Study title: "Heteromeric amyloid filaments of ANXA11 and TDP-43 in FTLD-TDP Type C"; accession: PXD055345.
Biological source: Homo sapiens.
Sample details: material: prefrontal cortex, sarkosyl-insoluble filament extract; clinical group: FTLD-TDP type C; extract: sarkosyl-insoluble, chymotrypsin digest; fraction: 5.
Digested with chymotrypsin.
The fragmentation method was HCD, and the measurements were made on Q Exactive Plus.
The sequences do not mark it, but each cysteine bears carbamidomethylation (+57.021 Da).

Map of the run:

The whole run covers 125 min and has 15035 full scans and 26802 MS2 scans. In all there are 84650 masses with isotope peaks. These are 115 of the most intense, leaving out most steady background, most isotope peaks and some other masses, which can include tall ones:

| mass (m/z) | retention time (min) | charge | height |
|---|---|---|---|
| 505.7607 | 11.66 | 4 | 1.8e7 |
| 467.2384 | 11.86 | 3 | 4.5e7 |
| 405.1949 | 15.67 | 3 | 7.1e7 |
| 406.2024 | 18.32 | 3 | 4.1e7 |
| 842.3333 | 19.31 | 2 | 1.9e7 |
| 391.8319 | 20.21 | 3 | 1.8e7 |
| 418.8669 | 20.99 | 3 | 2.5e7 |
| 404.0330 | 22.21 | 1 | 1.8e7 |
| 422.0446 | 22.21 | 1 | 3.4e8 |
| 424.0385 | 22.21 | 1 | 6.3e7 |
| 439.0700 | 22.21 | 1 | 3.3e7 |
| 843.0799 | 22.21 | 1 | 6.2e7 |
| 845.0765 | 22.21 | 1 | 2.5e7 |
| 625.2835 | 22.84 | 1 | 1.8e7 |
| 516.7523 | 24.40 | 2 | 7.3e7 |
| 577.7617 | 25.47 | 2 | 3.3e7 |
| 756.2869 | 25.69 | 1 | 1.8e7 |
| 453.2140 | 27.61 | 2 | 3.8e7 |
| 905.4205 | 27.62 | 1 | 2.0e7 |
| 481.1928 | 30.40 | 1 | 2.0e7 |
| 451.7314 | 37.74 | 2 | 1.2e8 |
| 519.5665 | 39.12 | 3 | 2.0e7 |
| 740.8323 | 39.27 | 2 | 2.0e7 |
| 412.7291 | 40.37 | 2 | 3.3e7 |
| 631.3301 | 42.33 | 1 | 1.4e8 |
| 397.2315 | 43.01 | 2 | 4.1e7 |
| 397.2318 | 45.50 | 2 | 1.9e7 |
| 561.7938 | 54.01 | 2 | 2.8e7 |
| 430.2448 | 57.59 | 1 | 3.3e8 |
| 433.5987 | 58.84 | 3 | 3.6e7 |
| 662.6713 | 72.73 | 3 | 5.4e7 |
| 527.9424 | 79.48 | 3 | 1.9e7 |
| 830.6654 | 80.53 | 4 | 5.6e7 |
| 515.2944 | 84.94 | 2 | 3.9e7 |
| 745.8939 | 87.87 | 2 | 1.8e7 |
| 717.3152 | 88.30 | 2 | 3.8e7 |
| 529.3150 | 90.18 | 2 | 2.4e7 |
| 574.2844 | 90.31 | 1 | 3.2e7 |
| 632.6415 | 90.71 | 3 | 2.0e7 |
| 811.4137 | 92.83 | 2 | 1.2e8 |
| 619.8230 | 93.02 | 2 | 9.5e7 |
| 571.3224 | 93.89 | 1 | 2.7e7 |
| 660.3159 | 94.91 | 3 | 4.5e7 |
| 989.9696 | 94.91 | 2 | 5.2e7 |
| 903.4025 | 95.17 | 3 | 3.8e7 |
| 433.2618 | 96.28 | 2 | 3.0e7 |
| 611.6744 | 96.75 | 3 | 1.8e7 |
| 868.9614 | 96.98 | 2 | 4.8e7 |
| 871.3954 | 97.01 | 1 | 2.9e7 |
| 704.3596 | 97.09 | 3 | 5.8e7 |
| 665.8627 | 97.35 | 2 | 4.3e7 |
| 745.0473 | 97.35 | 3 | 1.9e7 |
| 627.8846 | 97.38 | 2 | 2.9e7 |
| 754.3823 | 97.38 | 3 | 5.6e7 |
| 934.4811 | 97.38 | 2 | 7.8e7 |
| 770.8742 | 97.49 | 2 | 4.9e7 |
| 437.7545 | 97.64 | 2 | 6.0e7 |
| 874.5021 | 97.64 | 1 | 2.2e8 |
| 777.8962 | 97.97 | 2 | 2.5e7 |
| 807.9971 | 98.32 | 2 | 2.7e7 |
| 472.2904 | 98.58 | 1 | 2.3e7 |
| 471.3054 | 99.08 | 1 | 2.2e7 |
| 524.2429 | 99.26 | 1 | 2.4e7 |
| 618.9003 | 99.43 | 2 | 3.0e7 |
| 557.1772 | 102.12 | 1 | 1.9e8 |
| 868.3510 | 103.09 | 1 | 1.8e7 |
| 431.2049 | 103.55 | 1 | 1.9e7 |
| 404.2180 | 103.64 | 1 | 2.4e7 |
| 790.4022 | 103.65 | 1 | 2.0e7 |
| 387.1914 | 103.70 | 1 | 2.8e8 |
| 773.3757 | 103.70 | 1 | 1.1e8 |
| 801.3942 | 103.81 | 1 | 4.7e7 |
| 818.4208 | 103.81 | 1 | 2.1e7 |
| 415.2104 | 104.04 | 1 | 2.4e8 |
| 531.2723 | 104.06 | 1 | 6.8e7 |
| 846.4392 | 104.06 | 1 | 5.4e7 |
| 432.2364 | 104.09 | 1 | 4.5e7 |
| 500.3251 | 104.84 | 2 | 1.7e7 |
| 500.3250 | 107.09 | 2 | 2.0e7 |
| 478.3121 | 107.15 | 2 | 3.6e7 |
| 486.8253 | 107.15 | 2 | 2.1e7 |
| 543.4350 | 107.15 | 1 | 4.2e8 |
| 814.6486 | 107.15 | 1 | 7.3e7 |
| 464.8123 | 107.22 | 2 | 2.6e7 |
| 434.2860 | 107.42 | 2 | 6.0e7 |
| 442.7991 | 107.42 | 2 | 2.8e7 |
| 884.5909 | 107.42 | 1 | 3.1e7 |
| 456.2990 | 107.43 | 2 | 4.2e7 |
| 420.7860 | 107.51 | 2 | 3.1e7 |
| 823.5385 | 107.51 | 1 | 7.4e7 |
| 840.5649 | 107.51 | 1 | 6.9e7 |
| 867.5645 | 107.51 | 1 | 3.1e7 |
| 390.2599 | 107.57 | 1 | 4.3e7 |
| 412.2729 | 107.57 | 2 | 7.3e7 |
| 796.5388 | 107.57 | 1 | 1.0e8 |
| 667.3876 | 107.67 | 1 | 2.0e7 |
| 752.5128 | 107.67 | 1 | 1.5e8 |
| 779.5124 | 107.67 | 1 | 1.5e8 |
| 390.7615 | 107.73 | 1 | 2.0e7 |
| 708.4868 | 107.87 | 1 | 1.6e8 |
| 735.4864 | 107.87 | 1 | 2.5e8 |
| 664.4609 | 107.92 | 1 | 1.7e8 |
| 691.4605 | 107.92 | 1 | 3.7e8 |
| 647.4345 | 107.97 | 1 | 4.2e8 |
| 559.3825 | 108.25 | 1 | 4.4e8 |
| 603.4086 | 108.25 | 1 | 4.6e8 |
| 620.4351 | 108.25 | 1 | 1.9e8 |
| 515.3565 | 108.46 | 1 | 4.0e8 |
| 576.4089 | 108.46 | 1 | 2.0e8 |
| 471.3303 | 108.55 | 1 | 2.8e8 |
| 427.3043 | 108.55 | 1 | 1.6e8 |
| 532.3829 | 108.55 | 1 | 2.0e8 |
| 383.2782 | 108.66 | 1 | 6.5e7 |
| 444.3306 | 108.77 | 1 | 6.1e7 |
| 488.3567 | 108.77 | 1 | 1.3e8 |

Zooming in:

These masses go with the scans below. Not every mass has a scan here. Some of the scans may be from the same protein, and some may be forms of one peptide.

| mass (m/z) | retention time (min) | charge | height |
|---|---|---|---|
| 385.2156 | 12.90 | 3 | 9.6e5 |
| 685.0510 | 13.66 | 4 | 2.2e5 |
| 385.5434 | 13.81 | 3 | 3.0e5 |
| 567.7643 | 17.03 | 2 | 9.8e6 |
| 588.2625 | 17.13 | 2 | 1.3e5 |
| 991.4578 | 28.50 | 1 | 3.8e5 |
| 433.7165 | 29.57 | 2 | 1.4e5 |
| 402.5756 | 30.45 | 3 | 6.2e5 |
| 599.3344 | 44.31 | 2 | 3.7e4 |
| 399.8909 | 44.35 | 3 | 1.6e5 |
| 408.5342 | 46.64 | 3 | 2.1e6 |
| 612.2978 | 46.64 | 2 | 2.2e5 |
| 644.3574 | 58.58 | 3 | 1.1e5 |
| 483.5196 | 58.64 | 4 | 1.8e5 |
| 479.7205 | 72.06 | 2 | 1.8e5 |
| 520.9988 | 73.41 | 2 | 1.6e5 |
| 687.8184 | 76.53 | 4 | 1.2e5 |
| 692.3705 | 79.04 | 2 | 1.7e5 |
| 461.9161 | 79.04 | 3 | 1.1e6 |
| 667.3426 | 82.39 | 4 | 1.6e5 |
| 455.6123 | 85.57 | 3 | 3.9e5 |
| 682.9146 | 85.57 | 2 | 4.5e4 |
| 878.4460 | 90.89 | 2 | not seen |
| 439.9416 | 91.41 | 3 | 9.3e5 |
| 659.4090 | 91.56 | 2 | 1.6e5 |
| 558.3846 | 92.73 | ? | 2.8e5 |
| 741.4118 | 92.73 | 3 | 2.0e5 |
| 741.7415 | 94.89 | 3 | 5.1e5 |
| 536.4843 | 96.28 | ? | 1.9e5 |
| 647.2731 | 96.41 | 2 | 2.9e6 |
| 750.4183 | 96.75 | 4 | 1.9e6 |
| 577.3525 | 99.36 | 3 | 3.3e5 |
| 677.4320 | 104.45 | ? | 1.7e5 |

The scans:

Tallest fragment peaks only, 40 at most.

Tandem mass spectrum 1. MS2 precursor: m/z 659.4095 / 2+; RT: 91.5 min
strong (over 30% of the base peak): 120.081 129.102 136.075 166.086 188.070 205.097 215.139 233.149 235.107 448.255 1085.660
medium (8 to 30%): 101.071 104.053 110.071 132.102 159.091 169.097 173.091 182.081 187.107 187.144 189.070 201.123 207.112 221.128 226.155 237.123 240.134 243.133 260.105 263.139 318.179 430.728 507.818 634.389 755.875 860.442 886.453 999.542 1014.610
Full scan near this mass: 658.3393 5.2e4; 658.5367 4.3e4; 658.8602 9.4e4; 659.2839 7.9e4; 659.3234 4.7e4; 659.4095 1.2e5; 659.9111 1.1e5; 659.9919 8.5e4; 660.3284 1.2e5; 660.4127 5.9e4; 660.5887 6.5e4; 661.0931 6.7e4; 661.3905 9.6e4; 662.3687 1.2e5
Matched peaks: 132.102: y1 +L; 233.149: y2 +T; 634.389: b5; 507.818: b9^2; 1085.660: b10 +A; 215.139: y2-18; 136.075: imm Y
Likeliest peptide: KKITYPLGLATL
Chance of being right: 90%

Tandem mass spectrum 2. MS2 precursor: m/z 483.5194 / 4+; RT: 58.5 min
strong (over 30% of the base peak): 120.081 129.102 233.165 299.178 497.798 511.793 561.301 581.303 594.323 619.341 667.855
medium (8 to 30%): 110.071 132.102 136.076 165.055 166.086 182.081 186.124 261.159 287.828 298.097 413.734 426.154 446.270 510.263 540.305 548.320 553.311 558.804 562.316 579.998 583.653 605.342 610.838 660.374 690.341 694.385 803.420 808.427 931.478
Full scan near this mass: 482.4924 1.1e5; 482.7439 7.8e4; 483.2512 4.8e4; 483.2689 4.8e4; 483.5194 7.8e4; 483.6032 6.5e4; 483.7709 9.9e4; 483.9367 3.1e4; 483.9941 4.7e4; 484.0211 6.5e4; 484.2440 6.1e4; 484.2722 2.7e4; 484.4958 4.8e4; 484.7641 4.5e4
Matched peaks: 166.086: y1 +F; 510.263: y4 +RTS; 581.303: y5 +A; 694.385: y6 +I; 808.427: y7 +N; 413.734: b7^2; 511.793: b9^2 +PV; 562.316: b10^2 +T; 619.341: b11^2 +N; 120.081: imm F
Likeliest peptide: ARQQVRSPVTNIARTSF
Chance of being right: 90%

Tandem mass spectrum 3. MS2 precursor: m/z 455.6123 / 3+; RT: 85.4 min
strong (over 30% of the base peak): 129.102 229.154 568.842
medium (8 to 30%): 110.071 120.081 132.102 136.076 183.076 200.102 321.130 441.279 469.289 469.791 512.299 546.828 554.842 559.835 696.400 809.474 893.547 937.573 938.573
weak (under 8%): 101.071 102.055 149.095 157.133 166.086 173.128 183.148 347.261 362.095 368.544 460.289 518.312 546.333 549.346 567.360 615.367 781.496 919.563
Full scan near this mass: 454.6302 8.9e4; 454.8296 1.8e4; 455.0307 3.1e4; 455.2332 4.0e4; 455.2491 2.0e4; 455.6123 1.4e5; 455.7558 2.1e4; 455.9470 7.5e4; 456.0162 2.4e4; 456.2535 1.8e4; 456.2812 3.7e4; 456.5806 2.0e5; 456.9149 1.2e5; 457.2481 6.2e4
Matched peaks: 132.102: y1 +L; 229.154: y2 +P; 200.102: b2 +AQ; 441.279: b4 +KI; 938.573: b8; 469.791: b8^2; 518.312: b9^2 +P; 568.842: b10^2 +T; 183.076: b2-17; 559.835: b10-18^2; 101.071: imm Q; 102.055: imm E
Likeliest peptide: AQKIEVRIPTPL
Chance of being right: 99%

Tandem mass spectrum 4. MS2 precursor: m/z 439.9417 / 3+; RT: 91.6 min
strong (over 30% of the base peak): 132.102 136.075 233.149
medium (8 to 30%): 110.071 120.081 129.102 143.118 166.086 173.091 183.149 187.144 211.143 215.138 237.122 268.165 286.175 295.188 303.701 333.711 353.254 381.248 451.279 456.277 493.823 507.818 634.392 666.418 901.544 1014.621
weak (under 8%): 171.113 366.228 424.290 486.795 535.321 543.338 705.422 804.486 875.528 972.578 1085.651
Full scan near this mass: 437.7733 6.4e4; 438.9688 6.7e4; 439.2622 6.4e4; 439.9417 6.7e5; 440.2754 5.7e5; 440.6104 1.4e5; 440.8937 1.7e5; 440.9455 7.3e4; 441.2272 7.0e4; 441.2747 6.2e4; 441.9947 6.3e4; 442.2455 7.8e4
Same neutral mass as scan 1, at another charge and at about the same time. Recurring here: scan 1's b5, b9^2, b10, y1 and y2.
Matched peaks: 132.102: y1 +L; 233.149: y2 +T; 129.102: b2^2 +KK; 634.392: b5 +ITY; 366.228: b6^2 +P; 901.544: b8 +LG; 451.279: b8^2; 1014.621: b9 +L; 507.818: b9^2; 1085.651: b10 +A; 543.338: b10^2; 215.138: y2-18; 286.175: y3-18; 456.277: y5-18; 666.418: y7-18; 353.254: b3-17; 143.118: int(LG-28); 171.113: int(LG); 173.091: int(AT); 183.149: int(PL-28); 211.143: int(PL); 268.165: int(PLG); 381.248: int(PLGL); 136.075: imm Y
Likeliest peptide: KKITYPLGLATL
Chance of being right: 99%

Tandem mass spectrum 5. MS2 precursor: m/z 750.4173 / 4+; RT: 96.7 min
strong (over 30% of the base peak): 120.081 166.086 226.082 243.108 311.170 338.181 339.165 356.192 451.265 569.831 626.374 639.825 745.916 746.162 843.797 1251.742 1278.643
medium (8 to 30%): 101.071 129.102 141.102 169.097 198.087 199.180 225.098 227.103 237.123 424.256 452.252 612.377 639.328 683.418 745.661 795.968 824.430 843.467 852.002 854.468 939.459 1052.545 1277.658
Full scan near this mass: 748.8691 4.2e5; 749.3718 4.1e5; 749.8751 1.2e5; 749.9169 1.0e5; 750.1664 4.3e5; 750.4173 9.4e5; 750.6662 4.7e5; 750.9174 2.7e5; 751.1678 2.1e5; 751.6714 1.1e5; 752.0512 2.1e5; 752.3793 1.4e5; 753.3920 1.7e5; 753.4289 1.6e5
Matched peaks: 166.086: y1 +F; 237.123: y2 +A; 824.430: y8; 939.459: y9 +N(deam); 1052.545: y10 +L; 1278.643: y12 +PE; 639.825: y12^2; 843.797: y26^3; 243.108: b2 +QN; 356.192: b3 +I; 225.098: b2-18; 226.082: b2-17; 338.181: b3-18; 339.165: b3-17; 451.265: b4-18; 452.252: b4-17; 852.002: b18-17^2; 101.071: a1; 745.661: p-18^4; 745.916: p-17^4; 141.102: int(PA-28); 169.097: int(PA); 227.103: int(PE); 120.081: imm F; 746.162: p-17^4 isotope
Likeliest peptide: QNIIPASTGAAKAVGKVIPELN(deam)GKLTGMAF picked at isotope +1
Chance of being right: 90%

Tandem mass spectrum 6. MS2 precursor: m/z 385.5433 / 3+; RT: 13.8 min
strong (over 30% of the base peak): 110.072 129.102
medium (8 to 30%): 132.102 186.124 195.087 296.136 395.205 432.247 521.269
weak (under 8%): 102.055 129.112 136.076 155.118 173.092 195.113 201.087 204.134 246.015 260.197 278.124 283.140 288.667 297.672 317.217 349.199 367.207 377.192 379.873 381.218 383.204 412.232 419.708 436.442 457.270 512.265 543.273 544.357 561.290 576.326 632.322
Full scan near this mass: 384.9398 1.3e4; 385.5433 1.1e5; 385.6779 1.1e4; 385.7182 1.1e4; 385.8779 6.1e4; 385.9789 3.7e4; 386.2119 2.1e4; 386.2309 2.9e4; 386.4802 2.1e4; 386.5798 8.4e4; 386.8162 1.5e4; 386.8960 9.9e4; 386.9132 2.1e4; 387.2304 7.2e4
Matched peaks: 132.102: y1 +L; 260.197: y2 +K; 317.217: y3 +G; 432.247: y4 +N(deam); 561.290: y5 +E; 632.322: y6 +A; 195.087: b2 +HG; 296.136: b3 +T; 395.205: b4 +V; 297.672: b6^2 +KA; 419.708: b8^2 +EN(deam); 512.265: b10^2 +GK; 543.273: y5-18; 278.124: b3-18; 377.192: b4-18; 576.326: b6-18; 288.667: b6-18^2; 367.207: a4; 379.873: p-17^3; 173.092: int(AE-28); 186.124: int(GK); 201.087: int(AE); 102.055: imm E; 110.072: imm H
Likeliest peptide: HGTVKAEN(deam)GKL
Chance of being right: 99%

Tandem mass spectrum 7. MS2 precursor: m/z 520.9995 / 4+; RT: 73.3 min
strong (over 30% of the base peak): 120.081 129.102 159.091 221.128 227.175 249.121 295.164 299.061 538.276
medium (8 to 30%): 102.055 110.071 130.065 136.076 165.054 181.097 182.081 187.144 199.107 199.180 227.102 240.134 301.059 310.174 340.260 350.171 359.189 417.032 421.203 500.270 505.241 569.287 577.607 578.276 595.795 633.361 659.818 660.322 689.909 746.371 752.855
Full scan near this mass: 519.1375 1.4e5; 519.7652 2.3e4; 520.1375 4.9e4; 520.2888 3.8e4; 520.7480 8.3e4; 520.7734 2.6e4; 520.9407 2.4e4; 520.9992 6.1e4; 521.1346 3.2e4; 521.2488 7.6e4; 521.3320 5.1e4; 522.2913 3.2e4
Matched peaks: 182.081: y1 +Y; 310.174: y2 +K; 538.276: y8^2; 359.189: y8^3; 595.795: y9^2 +D; 421.203: y10^3 +A; 659.818: y11^2 +G; 577.607: y14^3 +PEW; 660.322: y16^3 +FT; 249.121: b2 +TF; 350.171: b3 +T; 752.855: b13^2; 221.128: a2; 181.097: int(TP-18); 199.107: int(TP); 227.102: int(PE); 102.055: imm E; 110.071: imm H; 120.081: imm F; 136.076: imm Y; 159.091: imm W
Likeliest peptide: TFTPEWGADLRTEHEKY picked at isotope +1
Chance of being right: 99%

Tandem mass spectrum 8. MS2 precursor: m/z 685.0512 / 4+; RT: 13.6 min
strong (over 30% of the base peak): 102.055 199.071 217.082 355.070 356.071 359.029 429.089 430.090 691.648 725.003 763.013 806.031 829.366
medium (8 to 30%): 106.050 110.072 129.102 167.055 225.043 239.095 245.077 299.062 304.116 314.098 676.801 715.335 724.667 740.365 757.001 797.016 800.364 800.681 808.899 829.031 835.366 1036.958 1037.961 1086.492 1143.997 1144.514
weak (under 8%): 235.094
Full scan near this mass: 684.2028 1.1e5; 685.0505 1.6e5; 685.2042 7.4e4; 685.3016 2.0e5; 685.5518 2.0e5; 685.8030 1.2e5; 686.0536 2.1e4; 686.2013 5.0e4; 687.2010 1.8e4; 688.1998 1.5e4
Matched peaks: 106.050: y1 +S; 235.094: y2 +E; 129.102: b2^2 +KK; 740.365: b12^2; 808.899: b13^2 +H; 1036.958: b17^2; 691.648: b17^3; 1086.492: b18^2 +V; 724.667: b18^3; 1143.997: b19^2 +D; 763.013: b19^3; 806.031: b20^3 +E; 217.082: y2-18; 304.116: y3-18; 800.364: b13-17^2; 102.055: imm E; 110.072: imm H; 725.003: b18^3 isotope
Likeliest peptide: KKQQQEKEDAEHHPDEDVDESES
Chance of being right: 90%

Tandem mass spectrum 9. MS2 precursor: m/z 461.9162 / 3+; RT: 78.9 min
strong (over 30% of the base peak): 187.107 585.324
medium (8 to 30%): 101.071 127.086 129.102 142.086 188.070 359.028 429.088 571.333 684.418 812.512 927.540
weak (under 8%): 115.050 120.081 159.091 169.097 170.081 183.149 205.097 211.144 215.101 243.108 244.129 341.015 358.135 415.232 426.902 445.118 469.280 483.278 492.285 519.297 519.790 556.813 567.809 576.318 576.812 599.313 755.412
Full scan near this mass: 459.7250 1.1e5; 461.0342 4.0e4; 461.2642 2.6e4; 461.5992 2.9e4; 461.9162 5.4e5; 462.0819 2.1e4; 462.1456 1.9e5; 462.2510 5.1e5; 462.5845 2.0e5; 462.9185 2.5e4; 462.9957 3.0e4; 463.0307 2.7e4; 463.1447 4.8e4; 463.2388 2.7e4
Matched peaks: 205.097: y1 +W; 415.232: y3 +PL; 571.333: y4 +R; 684.418: y5 +I; 812.512: y6 +K; 927.540: y7 +D; 556.813: y9^2 +GQ; 585.324: y10^2 +G; 215.101: b2 +DV; 519.297: y8-18^2; 519.790: y8-17^2; 576.318: y10-18^2; 576.812: y10-17^2; 187.107: a2; 244.129: a3; 115.050: int(GG); 183.149: int(PL-28); 211.144: int(PL); 243.108: int(GGQ); 358.135: int(GGQD); 101.071: imm Q; 159.091: imm W
Likeliest peptide: DVGGQDKIRPLW
Chance of being right: 99%

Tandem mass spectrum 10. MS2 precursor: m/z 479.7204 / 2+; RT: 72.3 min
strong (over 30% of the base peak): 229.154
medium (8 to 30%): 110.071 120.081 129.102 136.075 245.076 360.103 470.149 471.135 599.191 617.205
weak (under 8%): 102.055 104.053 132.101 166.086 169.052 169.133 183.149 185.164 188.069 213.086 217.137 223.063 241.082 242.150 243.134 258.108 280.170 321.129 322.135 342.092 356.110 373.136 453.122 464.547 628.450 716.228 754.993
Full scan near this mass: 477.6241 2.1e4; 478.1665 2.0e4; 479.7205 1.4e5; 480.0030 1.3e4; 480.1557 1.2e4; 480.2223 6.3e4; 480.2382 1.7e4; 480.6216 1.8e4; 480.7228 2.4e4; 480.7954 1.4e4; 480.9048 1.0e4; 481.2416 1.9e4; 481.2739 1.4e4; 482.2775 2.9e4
Matched peaks: 132.101: y1 +L; 229.154: y2 +P; 258.108: b2 +QE; 373.136: b3 +D; 617.205: b5 +DE; 241.082: b2-17; 356.110: b3-17; 470.149: b4-18; 471.135: b4-17; 599.191: b5-18; 243.134: int(EI); 245.076: int(ED); 342.092: int(EDD-18); 360.103: int(EDD); 102.055: imm E
Likeliest peptide: QEDDEIPL
Chance of being right: 98%

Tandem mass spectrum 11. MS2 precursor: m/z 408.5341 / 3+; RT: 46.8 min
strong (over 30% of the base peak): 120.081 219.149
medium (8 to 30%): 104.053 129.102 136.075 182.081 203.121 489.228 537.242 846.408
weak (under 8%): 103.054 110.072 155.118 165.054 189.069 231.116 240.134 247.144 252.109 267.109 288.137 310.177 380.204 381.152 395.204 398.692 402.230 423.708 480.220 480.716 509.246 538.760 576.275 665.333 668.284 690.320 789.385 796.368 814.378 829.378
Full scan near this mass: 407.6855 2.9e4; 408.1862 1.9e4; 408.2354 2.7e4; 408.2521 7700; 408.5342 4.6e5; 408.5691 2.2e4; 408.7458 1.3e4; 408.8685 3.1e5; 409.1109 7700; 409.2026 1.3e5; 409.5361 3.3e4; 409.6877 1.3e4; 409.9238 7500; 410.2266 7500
Matched peaks: 182.081: y1 +Y; 310.177: y2 +K; 576.275: y4 +HE; 690.320: y5 +N; 789.385: y6 +V; 846.408: y7 +G; 423.708: y7^2; 489.228: y8^2 +M; 538.760: y9^2 +V; 247.144: b2 +FV; 829.378: y7-17; 480.220: y8-18^2; 480.716: y8-17^2; 219.149: a2; 189.069: int(MG); 203.121: int(VM-28); 231.116: int(VM); 252.109: int(NH); 267.109: int(HE); 288.137: int(VMG); 381.152: int(NHE); 395.204: int(HEK); 509.246: int(NHEK); 104.053: imm M; 110.072: imm H; 120.081: imm F; 136.075: imm Y
Likeliest peptide: FVMGVNHEKY
Chance of being right: 99%

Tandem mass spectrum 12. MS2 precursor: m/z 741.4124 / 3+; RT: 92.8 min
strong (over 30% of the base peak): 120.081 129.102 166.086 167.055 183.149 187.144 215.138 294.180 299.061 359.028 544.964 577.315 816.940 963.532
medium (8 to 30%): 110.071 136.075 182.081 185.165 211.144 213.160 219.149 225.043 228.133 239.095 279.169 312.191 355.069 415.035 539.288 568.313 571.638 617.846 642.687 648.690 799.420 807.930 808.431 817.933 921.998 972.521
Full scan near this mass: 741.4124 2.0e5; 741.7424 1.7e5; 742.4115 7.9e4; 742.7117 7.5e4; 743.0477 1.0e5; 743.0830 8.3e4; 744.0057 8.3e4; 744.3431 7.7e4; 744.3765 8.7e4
Matched peaks: 166.086: y1 +F; 279.169: y2 +I; 568.313: b11^2; 617.846: b12^2 +V; 816.940: b16^2; 807.930: b16-18^2; 808.431: b16-17^2; 963.532: b19-18^2; 294.180: int(PIT-18); 312.191: int(PIT); 110.071: imm H; 120.081: imm F
Likeliest peptide: HGTVKAENGKLVINGNPITIF
Chance of being right: 90%

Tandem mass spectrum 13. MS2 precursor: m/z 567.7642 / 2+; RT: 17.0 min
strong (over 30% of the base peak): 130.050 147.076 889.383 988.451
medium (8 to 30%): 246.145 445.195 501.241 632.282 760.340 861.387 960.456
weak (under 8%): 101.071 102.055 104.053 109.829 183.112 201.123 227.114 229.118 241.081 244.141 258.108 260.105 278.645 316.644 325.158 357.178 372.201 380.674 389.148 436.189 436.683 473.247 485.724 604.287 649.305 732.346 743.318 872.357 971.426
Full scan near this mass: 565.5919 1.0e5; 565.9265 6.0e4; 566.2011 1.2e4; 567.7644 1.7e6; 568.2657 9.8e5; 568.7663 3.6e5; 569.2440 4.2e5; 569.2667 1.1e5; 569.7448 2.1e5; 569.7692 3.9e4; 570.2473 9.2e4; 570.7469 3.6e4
Matched peaks: 147.076: y1 +Q; 246.145: y2 +V; 244.141: b2 +SR; 372.201: b3 +Q; 501.241: b4 +E; 632.282: b5 +M; 316.644: b5^2; 760.340: b6 +Q; 380.674: b6^2; 889.383: b7 +E; 445.195: b7^2; 988.451: b8 +V; 130.050: y1-17; 229.118: y2-17; 357.178: y3-18; 227.114: b2-17; 743.318: b6-17; 872.357: b7-17; 436.189: b7-18^2; 436.683: b7-17^2; 971.426: b8-17; 485.724: b8-18^2; 473.247: a4; 604.287: a5; 732.346: a6; 861.387: a7; 960.456: a8; 258.108: int(QE); 260.105: int(MQ); 389.148: int(QEM); 101.071: imm Q; 102.055: imm E; 104.053: imm M
Likeliest peptide: SRQEMQEVQ
Chance of being right: 90%

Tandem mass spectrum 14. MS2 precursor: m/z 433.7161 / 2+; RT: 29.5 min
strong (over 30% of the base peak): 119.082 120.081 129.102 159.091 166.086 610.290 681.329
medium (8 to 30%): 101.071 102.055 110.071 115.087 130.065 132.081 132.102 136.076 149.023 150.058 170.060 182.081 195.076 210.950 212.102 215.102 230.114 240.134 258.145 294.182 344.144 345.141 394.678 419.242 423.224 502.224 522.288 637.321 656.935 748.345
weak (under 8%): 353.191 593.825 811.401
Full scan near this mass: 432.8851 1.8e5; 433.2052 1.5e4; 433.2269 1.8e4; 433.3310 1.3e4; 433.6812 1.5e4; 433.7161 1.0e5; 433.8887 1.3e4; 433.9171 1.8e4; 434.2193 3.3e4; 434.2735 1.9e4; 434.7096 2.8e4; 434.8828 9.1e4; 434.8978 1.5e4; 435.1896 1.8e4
Matched peaks: 166.086: y1 +F; 294.182: y2 +K; 423.224: y3 +E; 522.288: y4 +V; 637.321: y5 +D; 230.114: b2 +TQ; 345.141: b3 +D; 748.345: y6-17; 212.102: b2-18; 344.144: int(DVE); 101.071: imm Q; 102.055: imm E; 120.081: imm F
Likeliest peptide: TQDVEKF
Chance of being right: 99%

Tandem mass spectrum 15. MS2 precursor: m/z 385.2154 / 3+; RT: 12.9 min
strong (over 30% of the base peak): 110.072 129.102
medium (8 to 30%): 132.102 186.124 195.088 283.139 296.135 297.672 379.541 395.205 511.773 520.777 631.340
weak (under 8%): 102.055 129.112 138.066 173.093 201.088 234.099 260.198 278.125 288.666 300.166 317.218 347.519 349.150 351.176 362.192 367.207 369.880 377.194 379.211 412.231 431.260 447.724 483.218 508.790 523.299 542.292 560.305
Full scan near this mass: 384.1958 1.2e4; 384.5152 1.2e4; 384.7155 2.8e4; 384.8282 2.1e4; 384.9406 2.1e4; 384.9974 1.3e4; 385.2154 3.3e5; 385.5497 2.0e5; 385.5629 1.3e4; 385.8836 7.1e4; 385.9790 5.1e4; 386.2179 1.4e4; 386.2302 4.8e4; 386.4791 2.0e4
Compared with scan 6, this peptide measures about 0.98 Da lighter. Shared peaks include that scan's b2, b3, b4, b6^2, y1, y2 and y3. Moved by the same mass, divided by the ion's charge: that scan's b10^2 to 511.773, y4 to 431.260, y5 to 560.305, y6 to 631.340.
Matched peaks: 132.102: y1 +L; 260.198: y2 +K; 317.218: y3 +G; 431.260: y4 +N; 560.305: y5 +E; 631.340: y6 +A; 508.790: y10^2; 195.088: b2 +HG; 296.135: b3 +T; 395.205: b4 +V; 523.299: b5 +K; 297.672: b6^2 +A; 362.192: b7^2 +E; 447.724: b9^2 +NG; 511.773: b10^2 +K; 542.292: y5-18; 278.125: b3-18; 377.194: b4-18; 288.666: b6-18^2; 367.207: a4; 379.211: p-18^3; 379.541: p-17^3; 173.093: int(AE-28); 186.124: int(GK); 201.088: int(AE); 300.166: int(NGK); 102.055: imm E; 110.072: imm H
Likeliest peptide: HGTVKAENGKL
Chance of being right: 99%

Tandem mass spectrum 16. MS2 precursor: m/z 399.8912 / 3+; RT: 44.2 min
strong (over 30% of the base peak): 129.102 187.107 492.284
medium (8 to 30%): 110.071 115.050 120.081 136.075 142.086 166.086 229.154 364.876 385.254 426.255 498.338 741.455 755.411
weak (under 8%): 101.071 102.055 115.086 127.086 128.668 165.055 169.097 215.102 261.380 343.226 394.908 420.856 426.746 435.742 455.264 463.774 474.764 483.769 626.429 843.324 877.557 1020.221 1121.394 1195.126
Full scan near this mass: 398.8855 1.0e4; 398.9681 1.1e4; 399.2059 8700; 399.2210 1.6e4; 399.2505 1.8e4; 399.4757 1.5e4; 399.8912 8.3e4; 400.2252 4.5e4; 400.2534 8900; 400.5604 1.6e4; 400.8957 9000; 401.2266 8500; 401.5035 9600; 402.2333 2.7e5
Relative to scan 9, this peptide measures about 186.08 Da lighter. Recurring here: that scan's b2. Shifted by that mass: scan 9's y3 to 229.154 (y2 here), y4 to 385.254 (y3 here), y5 to 498.338 (y4 here), y6 to 626.429 (y5 here), y7 to 741.455 (y6 here).
Matched peaks: 229.154: y2 +PL; 385.254: y3 +R; 498.338: y4 +I; 626.429: y5 +K; 741.455: y6 +D; 463.774: y8^2 +GQ; 492.284: y9^2 +G; 215.102: b2 +DV; 426.255: y7-18^2; 426.746: y7-17^2; 455.264: y8-17^2; 483.769: y9-17^2; 187.107: a2; 115.050: int(GG); 101.071: imm Q
Likeliest peptide: DVGGQDKIRPL
Chance of being right: 99%

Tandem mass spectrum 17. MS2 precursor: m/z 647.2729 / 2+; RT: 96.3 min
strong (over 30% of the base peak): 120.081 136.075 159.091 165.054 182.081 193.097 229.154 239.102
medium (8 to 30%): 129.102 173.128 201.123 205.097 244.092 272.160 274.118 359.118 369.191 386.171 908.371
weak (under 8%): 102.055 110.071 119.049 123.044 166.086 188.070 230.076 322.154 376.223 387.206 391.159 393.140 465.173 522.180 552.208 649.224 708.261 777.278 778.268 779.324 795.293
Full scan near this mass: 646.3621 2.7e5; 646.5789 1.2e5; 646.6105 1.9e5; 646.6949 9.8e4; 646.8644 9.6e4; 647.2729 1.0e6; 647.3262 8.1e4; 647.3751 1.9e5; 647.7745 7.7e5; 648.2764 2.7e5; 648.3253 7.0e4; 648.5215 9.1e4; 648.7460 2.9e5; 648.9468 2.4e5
Matched peaks: 182.081: y1 +Y; 239.102: y2 +G; 386.171: y3 +F; 201.123: b2 +IS; 387.206: b3 +W; 908.371: b7; 369.191: b3-18; 173.128: a2; 205.097: int(FG); 230.076: int(DN); 244.092: int(NE); 274.118: int(SW); 359.118: int(DNE); 391.159: int(NEF); 393.140: int(YDN); 465.173: int(WYD); 522.180: int(YDNE); 552.208: int(SWYD); 102.055: imm E; 120.081: imm F; 136.075: imm Y; 159.091: imm W
Likeliest peptide: ISWYDNEFGY
Chance of being right: 99%

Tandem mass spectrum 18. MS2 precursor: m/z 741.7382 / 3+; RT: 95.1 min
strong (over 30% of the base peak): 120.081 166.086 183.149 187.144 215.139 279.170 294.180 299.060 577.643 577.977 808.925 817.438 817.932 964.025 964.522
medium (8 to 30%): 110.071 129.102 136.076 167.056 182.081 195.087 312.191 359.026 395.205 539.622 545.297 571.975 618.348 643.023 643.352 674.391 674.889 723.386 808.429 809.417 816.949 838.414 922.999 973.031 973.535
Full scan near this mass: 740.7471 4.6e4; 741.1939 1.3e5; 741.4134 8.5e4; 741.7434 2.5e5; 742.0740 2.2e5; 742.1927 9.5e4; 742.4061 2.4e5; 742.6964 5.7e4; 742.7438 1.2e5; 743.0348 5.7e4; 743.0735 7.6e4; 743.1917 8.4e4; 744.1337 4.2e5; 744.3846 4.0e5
Relative to scan 12, this peptide measures about 0.98 Da heavier. Shared peaks include that scan's y1 and y2. Shifted by that mass, divided by the ion's charge: scan 12's b12^2 to 618.348, b16^2 to 817.438.
Matched peaks: 166.086: y1 +F; 279.170: y2 +I; 195.087: b2 +HG; 395.205: b4 +TV; 723.386: b7 +KAE; 838.414: b8 +N(deam); 618.348: b12^2; 674.889: b13^2 +I; 817.438: b16^2 +NGN; 973.031: b19^2 +PIT; 808.429: b16-18^2; 808.925: b16-17^2; 964.025: b19-18^2; 964.522: b19-17^2; 294.180: int(PIT-18); 312.191: int(PIT); 110.071: imm H; 120.081: imm F; 973.535: b19^2 isotope
Likeliest peptide: HGTVKAEN(deam)GKLVINGNPITIF
Chance of being right: 80%
Competing matches: HGTVKAENGKLVIN(deam)GNPITIF (5%); something unlisted (15%)

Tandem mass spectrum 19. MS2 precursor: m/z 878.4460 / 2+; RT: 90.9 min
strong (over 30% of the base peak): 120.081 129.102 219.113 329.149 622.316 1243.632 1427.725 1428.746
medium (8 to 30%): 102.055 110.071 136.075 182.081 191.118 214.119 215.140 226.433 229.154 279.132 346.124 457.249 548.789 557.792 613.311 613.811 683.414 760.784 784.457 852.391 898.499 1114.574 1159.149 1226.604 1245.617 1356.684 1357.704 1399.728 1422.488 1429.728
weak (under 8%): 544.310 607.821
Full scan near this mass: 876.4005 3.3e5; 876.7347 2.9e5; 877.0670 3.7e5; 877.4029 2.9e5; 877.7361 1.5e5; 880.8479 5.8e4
Matched peaks: 182.081: y1 +Y; 329.149: y2 +F; 214.119: b2 +VN; 457.249: b4 +SR; 683.414: b6 +LI; 784.457: b7 +T; 898.499: b8 +N; 1114.574: b10 +SE; 557.792: b10^2; 1243.632: b11 +E; 622.316: b11^2; 1356.684: b12 +I; 1427.725: b13 +A; 548.789: b10-18^2; 1226.604: b11-17; 613.311: b11-18^2; 613.811: b11-17^2; 191.118: int(AF-28); 219.113: int(AF); 346.124: int(SEE); 102.055: imm E; 120.081: imm F; 136.075: imm Y
Likeliest peptide: VNSRLITNSEEIAFY
Chance of being right: 99%

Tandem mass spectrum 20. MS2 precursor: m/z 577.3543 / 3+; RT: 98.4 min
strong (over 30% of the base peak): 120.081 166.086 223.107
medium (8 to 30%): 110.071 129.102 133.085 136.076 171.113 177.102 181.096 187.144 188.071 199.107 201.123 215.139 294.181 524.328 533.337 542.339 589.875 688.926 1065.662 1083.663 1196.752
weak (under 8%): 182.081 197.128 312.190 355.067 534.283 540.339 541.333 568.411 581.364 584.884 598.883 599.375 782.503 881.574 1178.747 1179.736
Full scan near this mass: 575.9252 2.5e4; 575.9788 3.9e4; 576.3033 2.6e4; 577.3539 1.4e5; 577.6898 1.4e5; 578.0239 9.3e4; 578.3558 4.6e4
Matched peaks: 166.086: y1 +F; 223.107: y2 +G; 534.283: y5 +PTI; 782.503: b7; 881.574: b8 +V; 1083.663: b10 +TT; 542.339: b10^2; 1196.752: b11 +I; 598.883: b11^2; 1065.662: b10-18; 533.337: b10-18^2; 1178.747: b11-18; 1179.736: b11-17; 589.875: b11-18^2; 688.926: b13-18^2; 171.113: int(LG); 181.096: int(PT-18); 187.144: int(TI-28); 197.128: int(TI-18); 199.107: int(PT); 201.123: int(VT); 215.139: int(TI); 294.181: int(TIP-18); 312.190: int(TIP); 120.081: imm F
Likeliest peptide: KLKLGEIVTTIPTIGF
Chance of being right: 90%

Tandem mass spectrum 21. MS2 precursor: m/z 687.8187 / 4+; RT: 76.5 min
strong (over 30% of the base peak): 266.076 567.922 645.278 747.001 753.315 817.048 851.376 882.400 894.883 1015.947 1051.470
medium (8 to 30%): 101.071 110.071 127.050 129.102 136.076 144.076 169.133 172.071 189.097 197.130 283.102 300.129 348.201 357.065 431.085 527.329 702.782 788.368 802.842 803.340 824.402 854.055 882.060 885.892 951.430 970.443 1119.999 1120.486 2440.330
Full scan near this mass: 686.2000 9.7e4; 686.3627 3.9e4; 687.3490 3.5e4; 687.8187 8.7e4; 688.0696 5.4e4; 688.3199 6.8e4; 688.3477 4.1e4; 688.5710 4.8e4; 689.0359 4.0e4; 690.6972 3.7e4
Matched peaks: 645.278: y9^2; 702.782: y10^2 +D; 753.315: y11^2 +T; 802.842: y12^2 +V; 851.376: y13^2 +P; 567.922: y13^3; 894.883: y14^2 +S; 951.430: y15^2 +L; 1015.947: y16^2 +E; 1051.470: y17^2 +A; 1119.999: y18^2 +H; 747.001: y18^3; 817.048: y20^3 +PI; 172.071: b2 +NG; 300.129: b3 +Q; 885.892: y14-18^2; 283.102: b3-17; 144.076: a2; 348.201: int(PIH); 101.071: imm Q; 110.071: imm H; 136.076: imm Y; 803.340: y12^2 isotope
Likeliest peptide: NGQPIHAELSPVTDFREACCRQY
Chance of being right: 99%

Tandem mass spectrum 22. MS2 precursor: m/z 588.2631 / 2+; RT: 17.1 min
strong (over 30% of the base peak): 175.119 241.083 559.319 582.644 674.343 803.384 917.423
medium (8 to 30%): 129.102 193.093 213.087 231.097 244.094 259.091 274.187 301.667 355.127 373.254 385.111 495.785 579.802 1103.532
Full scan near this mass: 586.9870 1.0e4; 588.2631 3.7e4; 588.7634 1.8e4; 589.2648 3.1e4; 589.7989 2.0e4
Matched peaks: 175.119: y1 +R; 274.187: y2 +V; 373.254: y3 +V; 559.319: y5 +GE; 674.343: y6 +D; 803.384: y7 +E; 917.423: y8 +N; 259.091: b2 +EE; 241.083: b2-18; 355.127: b3-18; 231.097: a2; 244.094: int(EN)
Likeliest peptide: EENEDGEVVR
Chance of being right: 99%

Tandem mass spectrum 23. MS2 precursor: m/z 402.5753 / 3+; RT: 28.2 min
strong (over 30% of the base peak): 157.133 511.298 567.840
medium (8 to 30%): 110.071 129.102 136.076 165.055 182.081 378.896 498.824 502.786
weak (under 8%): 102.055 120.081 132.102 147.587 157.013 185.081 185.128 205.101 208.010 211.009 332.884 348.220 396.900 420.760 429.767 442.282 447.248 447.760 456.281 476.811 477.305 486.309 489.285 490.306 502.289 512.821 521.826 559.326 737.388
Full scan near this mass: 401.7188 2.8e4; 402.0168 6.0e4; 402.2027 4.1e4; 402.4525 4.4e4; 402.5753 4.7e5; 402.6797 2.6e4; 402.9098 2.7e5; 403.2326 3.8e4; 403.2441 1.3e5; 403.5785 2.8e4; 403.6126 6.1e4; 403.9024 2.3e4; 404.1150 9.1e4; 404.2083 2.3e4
Matched peaks: 182.081: y1 +Y; 737.388: y6; 447.248: y7^2 +R; 511.298: y8^2 +K; 567.840: y9^2 +L; 378.896: y9^3; 185.128: b2 +AL; 456.281: b8^2; 512.821: b9^2 +L; 502.289: y8-18^2; 502.786: y8-17^2; 559.326: y9-17^2; 157.133: a2; 396.900: p-17^3; 136.076: imm Y
Likeliest peptide: ALKRQGRTLY
Chance of being right: 99%

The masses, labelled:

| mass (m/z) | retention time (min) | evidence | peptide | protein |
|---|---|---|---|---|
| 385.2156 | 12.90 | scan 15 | HGTVKAENGKL | GAPDH |
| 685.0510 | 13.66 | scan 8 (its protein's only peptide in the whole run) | KKQQQEKEDAEHHPDEDVDESES | CRNKL1 (rests on one peptide) |
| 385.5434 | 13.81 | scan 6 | HGTVKAEN(deam)GKL | GAPDH |
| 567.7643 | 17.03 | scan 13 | SRQEMQEVQ | - |
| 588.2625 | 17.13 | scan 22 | EENEDGEVVR | SLC32A1 |
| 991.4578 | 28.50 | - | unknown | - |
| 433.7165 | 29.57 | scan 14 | TQDVEKF | ABCD3 |
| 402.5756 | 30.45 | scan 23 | ALKRQGRTLY | H4C1 |
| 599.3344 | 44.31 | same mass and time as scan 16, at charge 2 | DVGGQDKIRPL | ARF1 (or a close relative) |
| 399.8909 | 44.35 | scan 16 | DVGGQDKIRPL | ARF1 (or a close relative) |
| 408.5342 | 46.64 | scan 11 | FVMGVNHEKY | GAPDH |
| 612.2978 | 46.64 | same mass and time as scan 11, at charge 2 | FVMGVNHEKY | GAPDH |
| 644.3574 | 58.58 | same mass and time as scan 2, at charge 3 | ARQQVRSPVTNIARTSF | AP2M1 |
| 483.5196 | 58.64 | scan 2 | ARQQVRSPVTNIARTSF | AP2M1 |
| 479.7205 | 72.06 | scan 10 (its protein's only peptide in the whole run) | QEDDEIPL | COX7A2 (rests on one peptide) |
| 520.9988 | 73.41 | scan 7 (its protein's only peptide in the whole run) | TFTPEWGADLRTEHEKY picked at isotope +1 | NARS2 (rests on one peptide) |
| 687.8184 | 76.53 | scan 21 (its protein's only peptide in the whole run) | NGQPIHAELSPVTDFREACCRQY | U2AF1 (rests on one peptide) |
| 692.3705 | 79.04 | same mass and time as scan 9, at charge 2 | DVGGQDKIRPLW | ARF1 (or a close relative) |
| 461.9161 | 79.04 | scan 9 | DVGGQDKIRPLW | ARF1 (or a close relative) |
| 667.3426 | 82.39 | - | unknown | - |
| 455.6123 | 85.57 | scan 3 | AQKIEVRIPTPL | AP2M1 |
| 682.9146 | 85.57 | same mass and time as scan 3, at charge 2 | AQKIEVRIPTPL | AP2M1 |
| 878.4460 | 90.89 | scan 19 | VNSRLITNSEEIAFY | ABCD3 |
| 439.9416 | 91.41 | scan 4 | KKITYPLGLATL | APOOL |
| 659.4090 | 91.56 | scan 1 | KKITYPLGLATL | APOOL |
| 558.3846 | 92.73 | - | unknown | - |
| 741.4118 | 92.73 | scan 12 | HGTVKAENGKLVINGNPITIF | GAPDH |
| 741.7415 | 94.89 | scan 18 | HGTVKAEN(deam)GKLVINGNPITIF (site uncertain) | GAPDH |
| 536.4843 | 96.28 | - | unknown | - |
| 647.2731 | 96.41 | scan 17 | ISWYDNEFGY | GAPDH |
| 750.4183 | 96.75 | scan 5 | QNIIPASTGAAKAVGKVIPELN(deam)GKLTGMAF picked at isotope +1 | GAPDH |
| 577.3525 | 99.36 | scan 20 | KLKLGEIVTTIPTIGF | ARF1 (or a close relative) |
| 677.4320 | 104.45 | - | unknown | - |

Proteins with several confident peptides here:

- Scans 2 and 3: 2 peptides of AP-2 complex subunit mu (AP2M1, Q96CW1). These scans cover residues 39-55 and 317-328 of its 435 residues.
- Scans 5, 6, 11, 12, 15, 17 and 18: 5 peptides of Glyceraldehyde-3-phosphate dehydrogenase (GAPDH, P04406). These scans cover residues 57-77, 131-140, 204-233 and 311-320 of its 335 residues.
- Scans 9, 16 and 20: 3 peptides of ADP-ribosylation factor 1 (ARF1, P84077). These scans cover residues 36-51 and 67-78 of its 181 residues. Each could also come from a close relative.
- Scans 14 and 19: 2 peptides of ATP-binding cassette sub-family D member 3 (ABCD3, P28288). These scans cover residues 190-196 and 268-282 of its 659 residues.